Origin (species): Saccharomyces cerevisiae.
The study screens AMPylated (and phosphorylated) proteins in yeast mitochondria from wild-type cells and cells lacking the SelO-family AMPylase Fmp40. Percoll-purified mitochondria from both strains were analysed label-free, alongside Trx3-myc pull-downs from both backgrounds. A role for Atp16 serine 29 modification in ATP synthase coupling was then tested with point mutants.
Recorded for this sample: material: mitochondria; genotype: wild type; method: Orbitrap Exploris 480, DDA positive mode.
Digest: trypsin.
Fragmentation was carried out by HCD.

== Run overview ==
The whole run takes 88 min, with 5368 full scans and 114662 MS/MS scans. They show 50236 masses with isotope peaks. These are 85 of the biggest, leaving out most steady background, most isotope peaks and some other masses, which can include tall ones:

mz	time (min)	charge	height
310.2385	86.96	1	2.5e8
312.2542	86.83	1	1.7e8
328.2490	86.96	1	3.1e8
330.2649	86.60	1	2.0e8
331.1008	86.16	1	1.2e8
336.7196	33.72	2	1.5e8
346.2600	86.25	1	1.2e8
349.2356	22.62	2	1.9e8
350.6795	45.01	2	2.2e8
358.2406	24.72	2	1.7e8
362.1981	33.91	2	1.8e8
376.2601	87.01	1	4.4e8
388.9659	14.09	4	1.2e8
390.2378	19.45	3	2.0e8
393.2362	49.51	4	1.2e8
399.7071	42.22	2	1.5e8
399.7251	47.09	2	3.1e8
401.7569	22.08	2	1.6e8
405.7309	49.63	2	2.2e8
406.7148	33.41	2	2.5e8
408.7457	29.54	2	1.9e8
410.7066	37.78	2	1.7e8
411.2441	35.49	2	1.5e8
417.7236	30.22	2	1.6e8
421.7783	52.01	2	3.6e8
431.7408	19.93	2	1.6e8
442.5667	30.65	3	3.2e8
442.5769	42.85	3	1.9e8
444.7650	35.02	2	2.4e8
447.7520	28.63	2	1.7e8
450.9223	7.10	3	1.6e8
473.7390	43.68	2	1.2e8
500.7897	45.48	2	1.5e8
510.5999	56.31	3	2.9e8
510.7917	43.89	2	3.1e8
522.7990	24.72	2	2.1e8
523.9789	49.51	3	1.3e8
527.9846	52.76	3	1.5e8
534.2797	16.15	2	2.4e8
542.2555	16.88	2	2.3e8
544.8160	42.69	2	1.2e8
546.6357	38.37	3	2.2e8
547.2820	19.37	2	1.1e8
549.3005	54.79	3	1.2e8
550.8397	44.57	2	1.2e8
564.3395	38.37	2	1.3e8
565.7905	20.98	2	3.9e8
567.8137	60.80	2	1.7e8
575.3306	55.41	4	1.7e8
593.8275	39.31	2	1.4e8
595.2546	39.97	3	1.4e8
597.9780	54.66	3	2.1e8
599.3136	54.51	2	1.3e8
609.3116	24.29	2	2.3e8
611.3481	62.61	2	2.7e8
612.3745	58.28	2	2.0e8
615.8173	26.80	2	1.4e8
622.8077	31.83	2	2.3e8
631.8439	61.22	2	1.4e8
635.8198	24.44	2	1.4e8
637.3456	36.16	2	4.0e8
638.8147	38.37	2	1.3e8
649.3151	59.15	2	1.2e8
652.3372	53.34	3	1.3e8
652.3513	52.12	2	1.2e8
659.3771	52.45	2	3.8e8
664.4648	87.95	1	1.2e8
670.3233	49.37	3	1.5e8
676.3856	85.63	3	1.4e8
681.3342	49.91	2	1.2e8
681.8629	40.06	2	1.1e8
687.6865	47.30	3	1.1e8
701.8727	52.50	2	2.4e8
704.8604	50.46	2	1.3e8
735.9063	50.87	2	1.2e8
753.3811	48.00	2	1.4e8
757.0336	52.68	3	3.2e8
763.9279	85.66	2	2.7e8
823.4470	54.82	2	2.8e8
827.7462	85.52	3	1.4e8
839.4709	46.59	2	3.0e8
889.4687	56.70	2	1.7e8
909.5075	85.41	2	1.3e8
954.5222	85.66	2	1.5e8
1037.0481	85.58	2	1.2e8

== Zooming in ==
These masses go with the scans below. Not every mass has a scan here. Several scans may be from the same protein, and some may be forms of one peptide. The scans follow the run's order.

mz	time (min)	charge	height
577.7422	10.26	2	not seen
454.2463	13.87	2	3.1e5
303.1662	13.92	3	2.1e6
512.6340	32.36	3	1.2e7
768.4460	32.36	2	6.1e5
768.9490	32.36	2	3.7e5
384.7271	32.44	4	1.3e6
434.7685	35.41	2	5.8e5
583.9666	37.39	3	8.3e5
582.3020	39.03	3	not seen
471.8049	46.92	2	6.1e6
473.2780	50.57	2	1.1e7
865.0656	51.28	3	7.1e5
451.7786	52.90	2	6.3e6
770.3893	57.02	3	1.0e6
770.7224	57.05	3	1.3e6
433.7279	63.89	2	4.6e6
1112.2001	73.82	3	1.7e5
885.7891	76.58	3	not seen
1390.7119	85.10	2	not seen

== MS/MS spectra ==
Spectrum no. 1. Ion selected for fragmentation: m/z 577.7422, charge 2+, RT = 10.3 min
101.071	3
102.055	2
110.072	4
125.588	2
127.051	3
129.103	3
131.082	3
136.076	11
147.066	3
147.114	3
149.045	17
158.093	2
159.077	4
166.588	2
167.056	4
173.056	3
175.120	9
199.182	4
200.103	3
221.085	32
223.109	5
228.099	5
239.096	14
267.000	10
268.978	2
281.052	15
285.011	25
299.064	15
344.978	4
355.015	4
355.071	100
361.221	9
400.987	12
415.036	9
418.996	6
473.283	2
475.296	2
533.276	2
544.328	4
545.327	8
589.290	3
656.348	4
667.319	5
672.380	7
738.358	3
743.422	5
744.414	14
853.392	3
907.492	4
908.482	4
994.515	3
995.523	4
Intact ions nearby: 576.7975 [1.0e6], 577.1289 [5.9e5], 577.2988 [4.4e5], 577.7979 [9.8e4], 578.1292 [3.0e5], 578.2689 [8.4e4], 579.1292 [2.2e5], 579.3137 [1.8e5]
Peaks accounted for:
175.120,y1+
667.319,y6+
738.358,y7+
853.392,y8+
173.056,b2+
158.093,y1-NH3+
102.055,Imm-E
Proposed sequence: GDEDAGSFSNR, probability 90%
From: Large ribosomal subunit protein uL22m (MRPL22, P53881)

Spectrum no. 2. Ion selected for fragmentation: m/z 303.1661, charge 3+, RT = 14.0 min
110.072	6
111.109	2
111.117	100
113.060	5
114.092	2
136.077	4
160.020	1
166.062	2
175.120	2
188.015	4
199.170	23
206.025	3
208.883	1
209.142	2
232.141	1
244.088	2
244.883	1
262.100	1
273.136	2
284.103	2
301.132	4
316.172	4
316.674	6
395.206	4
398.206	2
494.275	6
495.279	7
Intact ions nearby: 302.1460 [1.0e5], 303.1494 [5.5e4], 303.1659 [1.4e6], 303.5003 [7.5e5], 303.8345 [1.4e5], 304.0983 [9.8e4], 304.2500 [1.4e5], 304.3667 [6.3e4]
Peaks accounted for:
175.120,y1+
232.141,y2+
395.206,y3+
494.275,y4+
316.172,y5++
495.279,b4-H2O+
110.072,Imm-H
136.077,Imm-Y
Proposed sequence: IYHVYGR, probability 99%
From: Nuclear control of ATPase protein 2 (NCA2, Q12374)

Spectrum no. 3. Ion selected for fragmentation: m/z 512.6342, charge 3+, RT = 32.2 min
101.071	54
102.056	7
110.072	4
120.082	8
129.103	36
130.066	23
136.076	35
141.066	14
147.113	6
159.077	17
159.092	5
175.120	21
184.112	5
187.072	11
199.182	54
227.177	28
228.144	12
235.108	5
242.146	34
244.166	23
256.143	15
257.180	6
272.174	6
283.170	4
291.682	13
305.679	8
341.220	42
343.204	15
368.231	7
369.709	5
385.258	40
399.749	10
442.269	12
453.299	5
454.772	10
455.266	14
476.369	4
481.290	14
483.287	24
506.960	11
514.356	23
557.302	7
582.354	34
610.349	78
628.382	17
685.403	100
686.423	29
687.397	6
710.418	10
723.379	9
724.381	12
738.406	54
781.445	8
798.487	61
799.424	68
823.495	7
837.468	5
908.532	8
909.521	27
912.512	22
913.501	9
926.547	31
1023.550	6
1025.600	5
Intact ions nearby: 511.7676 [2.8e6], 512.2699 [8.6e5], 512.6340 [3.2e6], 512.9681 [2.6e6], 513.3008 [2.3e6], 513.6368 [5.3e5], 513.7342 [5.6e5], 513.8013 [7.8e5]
Peaks accounted for:
175.120,y1+
385.258,y3+
257.180,y4++
628.382,y5+
685.403,y6+
343.204,y6++
798.487,y7+
399.749,y7++
926.547,y8+
1025.600,y9+
228.144,b2+
256.143,b4++
610.349,b5+
305.679,b5++
738.406,b6+
369.709,b6++
1023.550,b9+
368.231,y3-NH3+
781.445,y7-NH3+
908.532,y8-H2O+
909.521,y8-NH3+
454.772,y8-H2O++
455.266,y8-NH3++
582.354,a5+
710.418,a6+
506.960,precursor-NH3+++
101.071,Imm-Q
159.092,Imm-W
Proposed sequence: RAPWVQLGDKPIR, probability 99%
From: Large ribosomal subunit protein uL22m (MRPL22, P53881)
Likely also present: ILLEDTPPK (2+), giving y1+ 147.113, b2+ 227.177, y2+ 244.166, y3+ 341.220, y4+ 442.269, y7+ 799.424, y8+ 912.512

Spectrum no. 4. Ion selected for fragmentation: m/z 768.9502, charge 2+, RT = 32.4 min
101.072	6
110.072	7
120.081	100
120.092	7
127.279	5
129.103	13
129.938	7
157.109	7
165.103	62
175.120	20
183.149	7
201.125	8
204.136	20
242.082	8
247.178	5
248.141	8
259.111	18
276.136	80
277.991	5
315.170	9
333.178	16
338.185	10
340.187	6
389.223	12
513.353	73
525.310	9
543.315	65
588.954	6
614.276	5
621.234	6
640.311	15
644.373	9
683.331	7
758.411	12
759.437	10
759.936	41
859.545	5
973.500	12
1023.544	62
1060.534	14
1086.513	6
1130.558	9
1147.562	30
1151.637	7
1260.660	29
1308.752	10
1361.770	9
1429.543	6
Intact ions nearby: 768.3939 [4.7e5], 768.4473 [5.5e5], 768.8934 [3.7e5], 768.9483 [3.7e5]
Peaks accounted for:
175.120,y1+
513.353,y4+
1308.752,y11+
1023.544,b9+
1151.637,b10+
1361.770,b12+
157.109,y1-H2O+
759.437,precursor-H2O++
759.936,precursor-NH3++
101.072,Imm-Q
Proposed sequence: RAPWVQLGDKPIR selected as M+1, probability 55%
From: Large ribosomal subunit protein uL22m (MRPL22, P53881), if the peptide is right

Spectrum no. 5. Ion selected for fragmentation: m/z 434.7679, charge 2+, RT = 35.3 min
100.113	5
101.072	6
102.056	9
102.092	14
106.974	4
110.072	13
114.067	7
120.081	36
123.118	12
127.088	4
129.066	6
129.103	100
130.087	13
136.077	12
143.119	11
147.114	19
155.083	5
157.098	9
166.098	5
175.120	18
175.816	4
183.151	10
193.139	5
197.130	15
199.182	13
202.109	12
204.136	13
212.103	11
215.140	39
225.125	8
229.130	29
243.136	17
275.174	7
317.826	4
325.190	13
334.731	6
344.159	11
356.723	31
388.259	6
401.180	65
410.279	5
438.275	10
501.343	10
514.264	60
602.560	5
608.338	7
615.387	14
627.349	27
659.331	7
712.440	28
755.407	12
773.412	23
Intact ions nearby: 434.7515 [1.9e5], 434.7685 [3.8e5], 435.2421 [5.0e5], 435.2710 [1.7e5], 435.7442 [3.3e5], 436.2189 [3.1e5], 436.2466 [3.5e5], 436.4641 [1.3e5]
Peaks accounted for:
147.114,y1+
275.174,y2+
388.259,y3+
501.343,y4+
615.387,y5+
712.440,y6+
356.723,y6++
157.098,b2+
130.087,y1-NH3+
129.103,a2+
325.190,internal PNL
438.275,internal PNLL
101.072,Imm-Q
Proposed sequence: GVPNLLQK, probability 99%
From: Uncharacterized protein YGR053C (YGR053C, P53234)

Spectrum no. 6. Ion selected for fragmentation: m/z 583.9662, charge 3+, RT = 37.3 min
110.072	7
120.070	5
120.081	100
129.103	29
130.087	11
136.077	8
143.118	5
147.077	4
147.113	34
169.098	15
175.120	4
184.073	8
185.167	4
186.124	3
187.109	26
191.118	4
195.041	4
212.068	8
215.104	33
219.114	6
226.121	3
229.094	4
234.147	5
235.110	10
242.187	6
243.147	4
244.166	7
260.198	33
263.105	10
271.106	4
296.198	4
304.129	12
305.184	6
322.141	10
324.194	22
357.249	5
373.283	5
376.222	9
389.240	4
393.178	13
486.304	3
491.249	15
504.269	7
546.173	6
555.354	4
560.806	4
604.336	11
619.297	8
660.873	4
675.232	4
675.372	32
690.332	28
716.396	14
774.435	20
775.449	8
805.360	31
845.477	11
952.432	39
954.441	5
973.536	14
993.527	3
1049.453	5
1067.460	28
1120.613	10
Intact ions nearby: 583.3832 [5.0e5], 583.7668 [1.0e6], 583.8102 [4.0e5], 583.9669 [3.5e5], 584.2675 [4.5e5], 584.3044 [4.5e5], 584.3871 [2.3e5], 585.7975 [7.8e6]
Peaks accounted for:
147.113,y1+
244.166,y2+
486.304,y4+
716.396,y6+
973.536,y9+
1120.613,y10+
560.806,y10++
229.094,b2+
129.103,y1-H2O+
130.087,y1-NH3+
212.068,b2-NH3+
120.081,Imm-F
Proposed sequence: NNSGGSLFGSITENKPK, probability 99%
From: Large ribosomal subunit protein uL22m (MRPL22, P53881)

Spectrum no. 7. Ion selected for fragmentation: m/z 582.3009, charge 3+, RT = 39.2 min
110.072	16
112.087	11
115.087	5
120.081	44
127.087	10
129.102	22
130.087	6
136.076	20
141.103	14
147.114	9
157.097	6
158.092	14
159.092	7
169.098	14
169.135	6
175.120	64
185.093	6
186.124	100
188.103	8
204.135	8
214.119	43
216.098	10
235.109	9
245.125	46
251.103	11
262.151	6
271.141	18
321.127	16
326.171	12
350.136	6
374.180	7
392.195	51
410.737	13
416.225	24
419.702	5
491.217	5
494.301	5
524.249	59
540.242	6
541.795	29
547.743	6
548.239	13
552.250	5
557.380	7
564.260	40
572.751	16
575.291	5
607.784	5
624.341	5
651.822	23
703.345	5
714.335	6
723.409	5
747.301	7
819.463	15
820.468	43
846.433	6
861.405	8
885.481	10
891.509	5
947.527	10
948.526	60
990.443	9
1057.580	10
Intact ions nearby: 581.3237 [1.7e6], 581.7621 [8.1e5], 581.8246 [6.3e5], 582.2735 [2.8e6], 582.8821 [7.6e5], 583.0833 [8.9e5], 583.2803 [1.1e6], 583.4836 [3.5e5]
Peaks accounted for:
175.120,y1+
714.335,y5+
861.405,y6+
990.443,y7+
651.822,y10++
216.098,b2+
158.092,y1-NH3+
188.103,a2+
110.072,Imm-H
112.087,Imm-R-NH3
120.081,Imm-F
159.092,Imm-W
Proposed sequence: NTLIPSKEFESHWR selected as M+1, probability 55%
From: Mitochondrial carrier protein LEU5 (LEU5, P38702), if the peptide is right

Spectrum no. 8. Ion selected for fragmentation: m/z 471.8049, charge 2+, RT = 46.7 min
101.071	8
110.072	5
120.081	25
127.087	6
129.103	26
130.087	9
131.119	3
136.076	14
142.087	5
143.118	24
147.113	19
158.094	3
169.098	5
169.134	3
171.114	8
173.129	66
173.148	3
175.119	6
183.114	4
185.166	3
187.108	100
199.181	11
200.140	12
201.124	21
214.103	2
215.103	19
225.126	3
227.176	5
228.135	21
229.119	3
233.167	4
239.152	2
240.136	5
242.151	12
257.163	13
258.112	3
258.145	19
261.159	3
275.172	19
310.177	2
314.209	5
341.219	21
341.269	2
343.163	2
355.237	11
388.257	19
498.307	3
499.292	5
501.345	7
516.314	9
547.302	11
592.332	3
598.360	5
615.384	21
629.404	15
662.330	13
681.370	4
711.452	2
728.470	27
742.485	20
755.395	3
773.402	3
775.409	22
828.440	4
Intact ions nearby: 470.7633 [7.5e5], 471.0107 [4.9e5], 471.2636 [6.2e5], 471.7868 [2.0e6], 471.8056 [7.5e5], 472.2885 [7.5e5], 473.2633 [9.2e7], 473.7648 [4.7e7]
Peaks accounted for:
147.113,y1+
275.172,y2+
388.257,y3+
516.314,y4+
629.404,y5+
742.485,y6+
201.124,b2+
314.209,b3+
129.103,y1-H2O+
130.087,y1-NH3+
257.163,y2-H2O+
258.145,y2-NH3+
498.307,y4-H2O+
499.292,y4-NH3+
183.114,b2-H2O+
173.129,a2+
355.237,internal LIQ
101.071,Imm-Q
Proposed sequence: SLLIQLQK, probability 99%
From: Nuclear control of ATPase protein 2 (NCA2, Q12374)

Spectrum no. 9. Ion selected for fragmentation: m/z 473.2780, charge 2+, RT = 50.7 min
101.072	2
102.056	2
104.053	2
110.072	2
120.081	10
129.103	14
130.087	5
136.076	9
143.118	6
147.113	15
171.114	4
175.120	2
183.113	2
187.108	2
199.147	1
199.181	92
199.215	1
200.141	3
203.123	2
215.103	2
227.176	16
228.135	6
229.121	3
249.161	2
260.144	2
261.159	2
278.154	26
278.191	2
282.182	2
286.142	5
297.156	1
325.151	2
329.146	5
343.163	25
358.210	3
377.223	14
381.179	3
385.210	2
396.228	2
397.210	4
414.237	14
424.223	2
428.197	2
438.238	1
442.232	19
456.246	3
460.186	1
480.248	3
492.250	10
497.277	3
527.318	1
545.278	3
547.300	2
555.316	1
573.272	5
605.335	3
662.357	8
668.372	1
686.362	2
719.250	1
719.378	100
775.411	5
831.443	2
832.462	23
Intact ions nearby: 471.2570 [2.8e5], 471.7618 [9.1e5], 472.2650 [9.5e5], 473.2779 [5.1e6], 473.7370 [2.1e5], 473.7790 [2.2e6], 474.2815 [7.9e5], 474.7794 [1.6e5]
Peaks accounted for:
147.113,y1+
278.154,y2+
377.223,y3+
492.250,y4+
605.335,y5+
662.357,y6+
719.378,y7+
832.462,y8+
227.176,b2+
129.103,y1-H2O+
130.087,y1-NH3+
260.144,y2-H2O+
199.181,a2+
143.118,internal LG-CO
171.114,internal LG
187.108,internal DV-CO
215.103,internal DV
228.135,internal LGG
229.121,internal LD
286.142,internal GLD
343.163,internal GGLD
385.210,internal GLDV
104.053,Imm-M
Proposed sequence: LLGGLDVMK, probability 99%
From: Large ribosomal subunit protein uL22m (MRPL22, P53881)

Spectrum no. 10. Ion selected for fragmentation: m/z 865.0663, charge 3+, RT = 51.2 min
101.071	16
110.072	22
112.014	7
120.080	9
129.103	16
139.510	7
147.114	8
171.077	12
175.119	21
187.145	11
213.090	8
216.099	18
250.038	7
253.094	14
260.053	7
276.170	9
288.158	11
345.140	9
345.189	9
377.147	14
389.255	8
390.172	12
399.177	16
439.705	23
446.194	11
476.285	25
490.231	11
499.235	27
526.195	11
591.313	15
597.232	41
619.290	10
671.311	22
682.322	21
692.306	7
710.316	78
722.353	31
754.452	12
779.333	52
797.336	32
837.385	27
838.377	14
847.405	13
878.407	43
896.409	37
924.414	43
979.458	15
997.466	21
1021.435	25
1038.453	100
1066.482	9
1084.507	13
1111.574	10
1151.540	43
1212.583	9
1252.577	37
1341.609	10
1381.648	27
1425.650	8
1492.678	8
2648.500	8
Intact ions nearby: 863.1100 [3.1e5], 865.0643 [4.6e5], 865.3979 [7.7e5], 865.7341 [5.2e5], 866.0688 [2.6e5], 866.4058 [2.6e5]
Peaks accounted for:
175.119,y1+
276.170,y2+
389.255,y3+
476.285,y4+
591.313,y5+
722.353,y6+
837.385,y7+
924.414,y8+
1038.453,y9+
1151.540,y10+
1252.577,y11+
1381.648,y12+
253.094,b2+
526.195,b5+
597.232,b6+
710.316,b7+
797.336,b8+
399.177,b8++
896.409,b9+
997.466,b10+
499.235,b10++
1084.507,b11+
1341.609,b13+
671.311,b13++
1021.435,y9-NH3+
682.322,y12-H2O++
1492.678,y13-NH3+
692.306,b7-H2O+
779.333,b8-H2O+
390.172,b8-H2O++
878.407,b9-H2O+
439.705,b9-H2O++
979.458,b10-H2O+
490.231,b10-H2O++
1066.482,b11-H2O+
216.099,internal SQ
288.158,internal SVT
345.140,internal SQE
446.194,internal TSQE
101.071,Imm-Q
110.072,Imm-H
Proposed sequence: HDEGSAISVTSQETLNSDMDSLTR, probability 99%
From: Nuclear control of ATPase protein 2 (NCA2, Q12374)

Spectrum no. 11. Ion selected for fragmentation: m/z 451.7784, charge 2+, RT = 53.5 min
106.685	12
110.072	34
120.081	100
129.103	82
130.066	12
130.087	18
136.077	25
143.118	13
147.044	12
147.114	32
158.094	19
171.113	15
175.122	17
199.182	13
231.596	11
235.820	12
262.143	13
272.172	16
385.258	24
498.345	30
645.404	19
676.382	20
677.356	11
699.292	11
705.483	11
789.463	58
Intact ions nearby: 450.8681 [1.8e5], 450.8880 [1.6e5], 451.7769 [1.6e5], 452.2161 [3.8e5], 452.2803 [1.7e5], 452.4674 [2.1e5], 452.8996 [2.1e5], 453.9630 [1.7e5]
Peaks accounted for:
175.122,y1+
272.172,y2+
385.258,y3+
498.345,y4+
645.404,y5+
789.463,y7+
171.113,b2+
158.094,y1-NH3+
143.118,a2+
120.081,Imm-F
Proposed sequence: LGSFLIPR, probability 99%
From: Nuclear control of ATPase protein 2 (NCA2, Q12374)

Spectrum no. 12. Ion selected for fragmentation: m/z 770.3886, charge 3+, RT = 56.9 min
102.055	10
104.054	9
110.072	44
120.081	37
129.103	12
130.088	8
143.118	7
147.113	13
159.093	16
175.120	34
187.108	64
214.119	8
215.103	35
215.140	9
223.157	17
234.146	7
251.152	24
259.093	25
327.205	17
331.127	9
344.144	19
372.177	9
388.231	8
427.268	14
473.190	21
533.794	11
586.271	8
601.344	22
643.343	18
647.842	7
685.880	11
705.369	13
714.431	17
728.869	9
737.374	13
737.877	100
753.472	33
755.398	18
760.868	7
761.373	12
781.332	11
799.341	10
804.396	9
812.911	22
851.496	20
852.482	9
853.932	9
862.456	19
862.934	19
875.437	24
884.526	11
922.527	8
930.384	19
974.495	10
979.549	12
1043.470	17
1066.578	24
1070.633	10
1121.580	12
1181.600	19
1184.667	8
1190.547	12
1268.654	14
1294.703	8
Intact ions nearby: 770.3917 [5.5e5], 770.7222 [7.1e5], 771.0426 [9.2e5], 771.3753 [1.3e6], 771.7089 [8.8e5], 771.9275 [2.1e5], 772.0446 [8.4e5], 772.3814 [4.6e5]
Peaks accounted for:
175.120,y1+
388.231,y3+
601.344,y5+
714.431,y6+
851.496,y7+
922.527,y8+
979.549,y9+
1066.578,y10+
533.794,y10++
1181.600,y11+
1294.703,y12+
647.842,y12++
755.398,y14++
812.911,y15++
862.456,y16++
215.103,b2+
344.144,b3+
473.190,b4+
586.271,b5+
804.396,y15-NH3++
853.932,y16-NH3++
974.495,y18-H2O++
187.108,a2+
214.119,internal NV
223.157,internal HI-CO
251.152,internal HI
259.093,internal EE
327.205,internal INV
331.127,internal DTN
372.177,internal EEL
102.055,Imm-E
110.072,Imm-H
Proposed sequence: DVEELVDTNLDSGAHINVVNR, probability 99%
From: Nuclear control of ATPase protein 2 (NCA2, Q12374)

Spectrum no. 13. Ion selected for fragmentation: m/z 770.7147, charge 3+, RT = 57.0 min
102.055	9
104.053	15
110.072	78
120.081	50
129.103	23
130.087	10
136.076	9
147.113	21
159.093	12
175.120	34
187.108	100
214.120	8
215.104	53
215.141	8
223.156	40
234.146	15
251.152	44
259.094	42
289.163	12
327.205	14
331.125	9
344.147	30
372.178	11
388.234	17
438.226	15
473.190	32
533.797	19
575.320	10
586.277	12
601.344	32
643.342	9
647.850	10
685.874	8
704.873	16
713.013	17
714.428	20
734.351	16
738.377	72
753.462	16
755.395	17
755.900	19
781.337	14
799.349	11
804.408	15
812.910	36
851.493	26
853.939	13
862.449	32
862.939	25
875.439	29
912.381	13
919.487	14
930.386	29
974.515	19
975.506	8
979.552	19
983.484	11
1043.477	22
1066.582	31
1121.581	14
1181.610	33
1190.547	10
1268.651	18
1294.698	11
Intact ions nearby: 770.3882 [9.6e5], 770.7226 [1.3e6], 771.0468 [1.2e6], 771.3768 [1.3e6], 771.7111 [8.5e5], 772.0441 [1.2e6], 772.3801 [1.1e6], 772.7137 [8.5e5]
Peaks accounted for: none made
Proposed sequence: none found

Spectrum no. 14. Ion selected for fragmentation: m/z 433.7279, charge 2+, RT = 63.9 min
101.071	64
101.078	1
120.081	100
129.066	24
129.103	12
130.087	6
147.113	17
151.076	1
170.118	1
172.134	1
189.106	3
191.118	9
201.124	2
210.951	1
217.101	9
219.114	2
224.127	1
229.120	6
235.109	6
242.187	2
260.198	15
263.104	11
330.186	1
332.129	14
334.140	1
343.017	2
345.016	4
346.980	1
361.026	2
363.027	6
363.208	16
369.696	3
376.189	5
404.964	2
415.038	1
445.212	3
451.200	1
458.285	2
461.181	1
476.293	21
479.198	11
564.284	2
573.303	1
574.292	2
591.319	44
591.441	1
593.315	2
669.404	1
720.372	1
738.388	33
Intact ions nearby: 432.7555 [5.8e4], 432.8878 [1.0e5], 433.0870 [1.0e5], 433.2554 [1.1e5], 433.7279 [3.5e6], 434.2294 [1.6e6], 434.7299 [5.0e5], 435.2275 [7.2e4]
Peaks accounted for: none made
Proposed sequence: unidentified

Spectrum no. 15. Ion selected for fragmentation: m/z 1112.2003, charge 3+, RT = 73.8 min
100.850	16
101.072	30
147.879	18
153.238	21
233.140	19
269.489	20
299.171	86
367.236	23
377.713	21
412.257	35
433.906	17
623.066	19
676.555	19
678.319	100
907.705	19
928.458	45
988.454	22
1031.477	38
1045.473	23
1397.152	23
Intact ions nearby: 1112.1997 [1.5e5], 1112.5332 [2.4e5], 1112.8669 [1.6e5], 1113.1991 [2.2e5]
Peaks accounted for:
678.319,y5+
928.458,y7+
1031.477,y17++
299.171,b3+
412.257,b4+
101.072,Imm-Q
Proposed sequence: LGQLITEFDQQPEENGMFTEVHLPNYER, probability 60%
From: Nuclear control of ATPase protein 2 (NCA2, Q12374), if the peptide is right

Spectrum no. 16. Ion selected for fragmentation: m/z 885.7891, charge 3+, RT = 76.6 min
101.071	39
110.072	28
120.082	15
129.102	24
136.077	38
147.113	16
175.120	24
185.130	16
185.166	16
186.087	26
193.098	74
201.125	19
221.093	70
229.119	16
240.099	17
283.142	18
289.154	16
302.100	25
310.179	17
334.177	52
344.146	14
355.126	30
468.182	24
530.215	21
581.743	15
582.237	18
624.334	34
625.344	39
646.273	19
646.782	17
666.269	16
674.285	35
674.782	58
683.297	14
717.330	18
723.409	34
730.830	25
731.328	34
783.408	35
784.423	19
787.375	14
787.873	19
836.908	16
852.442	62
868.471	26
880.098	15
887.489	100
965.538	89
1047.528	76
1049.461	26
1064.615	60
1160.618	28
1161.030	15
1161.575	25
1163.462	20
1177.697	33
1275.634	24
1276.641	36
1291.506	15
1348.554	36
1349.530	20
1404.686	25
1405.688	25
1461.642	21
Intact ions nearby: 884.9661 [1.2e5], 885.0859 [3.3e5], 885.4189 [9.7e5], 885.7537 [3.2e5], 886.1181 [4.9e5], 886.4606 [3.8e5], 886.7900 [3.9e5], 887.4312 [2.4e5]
Peaks accounted for:
147.113,y1+
310.179,y2+
624.334,y5+
723.409,y6+
852.442,y7+
965.538,y8+
1064.615,y9+
1177.697,y10+
186.087,b2+
683.297,b13++
129.102,y1-H2O+
240.099,b3-NH3+
355.126,b4-NH3+
468.182,b9-H2O++
1163.462,b11-NH3+
581.743,b11-H2O++
582.237,b11-NH3++
1291.506,b12-NH3+
646.273,b12-NH3++
1348.554,b13-NH3+
674.285,b13-H2O++
674.782,b13-NH3++
1461.642,b14-NH3+
730.830,b14-H2O++
731.328,b14-NH3++
787.375,b15-H2O++
787.873,b15-NH3++
836.908,b16-H2O++
101.071,a1+
880.098,precursor-NH3+++
201.125,internal EV-CO
229.119,internal EV
302.100,internal DAD
110.072,Imm-H
136.077,Imm-Y
Proposed sequence: QGADADEEHLNQGLLVIEVSNLYK, probability 90%
From: Nuclear control of ATPase protein 2 (NCA2, Q12374)

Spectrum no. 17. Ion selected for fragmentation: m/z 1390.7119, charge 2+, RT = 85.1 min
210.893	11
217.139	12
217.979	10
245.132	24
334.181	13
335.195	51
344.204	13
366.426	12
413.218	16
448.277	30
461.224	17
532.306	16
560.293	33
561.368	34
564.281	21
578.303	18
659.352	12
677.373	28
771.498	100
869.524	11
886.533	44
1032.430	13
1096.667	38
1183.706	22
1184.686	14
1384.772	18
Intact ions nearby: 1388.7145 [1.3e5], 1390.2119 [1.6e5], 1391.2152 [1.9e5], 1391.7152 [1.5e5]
Peaks accounted for:
335.195,y3+
448.277,y4+
561.368,y5+
771.498,y7+
886.533,y8+
1096.667,y10+
1183.706,y11+
1384.772,y13+
245.132,b2+
344.204,b3+
578.303,b5+
677.373,b6+
413.218,b4-H2O+
560.293,b5-H2O+
659.352,b6-H2O+
217.139,a2+
334.181,internal VSF
Proposed sequence: MIVSFVVDNSDSTSNSPIDPILLSTK selected as M+1, probability 80% / MIVSFVVDN(deam)SDSTSNSPIDPILLSTK, probability 10%
From: Nuclear control of ATPase protein 2 (NCA2, Q12374)

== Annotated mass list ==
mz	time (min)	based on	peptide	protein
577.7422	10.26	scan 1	GDEDAGSFSNR	MRPL22
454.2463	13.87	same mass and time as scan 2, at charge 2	IYHVYGR	NCA2
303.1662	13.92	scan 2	IYHVYGR	NCA2
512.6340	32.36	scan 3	RAPWVQLGDKPIR	MRPL22
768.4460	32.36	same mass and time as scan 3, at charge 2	RAPWVQLGDKPIR	MRPL22
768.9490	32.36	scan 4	RAPWVQLGDKPIR selected as M+1 (uncertain)	MRPL22, if the peptide is right
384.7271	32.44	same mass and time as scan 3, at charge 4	RAPWVQLGDKPIR	MRPL22
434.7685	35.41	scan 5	GVPNLLQK	YGR053C
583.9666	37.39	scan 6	NNSGGSLFGSITENKPK	MRPL22
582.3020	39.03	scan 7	NTLIPSKEFESHWR selected as M+1 (uncertain)	LEU5, if the peptide is right
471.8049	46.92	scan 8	SLLIQLQK	NCA2
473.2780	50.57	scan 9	LLGGLDVMK	MRPL22
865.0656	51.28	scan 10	HDEGSAISVTSQETLNSDMDSLTR	NCA2
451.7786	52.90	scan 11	LGSFLIPR	NCA2
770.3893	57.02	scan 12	DVEELVDTNLDSGAHINVVNR	NCA2
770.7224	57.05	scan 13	unlabelled	-
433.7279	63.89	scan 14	unlabelled	-
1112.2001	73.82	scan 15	LGQLITEFDQQPEENGMFTEVHLPNYER (uncertain)	NCA2, if the peptide is right
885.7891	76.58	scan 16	QGADADEEHLNQGLLVIEVSNLYK	NCA2
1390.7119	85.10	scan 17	MIVSFVVDNSDSTSNSPIDPILLSTK selected as M+1 (uncertain)	NCA2

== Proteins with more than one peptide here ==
- Scans 1, 3, 6 and 9: 4 peptides of Large ribosomal subunit protein uL22m (MRPL22, P53881). These scans cover residues 35-51, 57-67, 183-191 and 288-300 of its 309 residues. Scan 4 may belong here too.
- Scans 2, 8, 10, 11, 12, 16 and 17: 7 peptides of Nuclear control of ATPase protein 2 (NCA2, Q12374). These scans cover residues 379-428, 460-467, 545-576 and 585-612 of its 616 residues. Scan 15 may belong here too.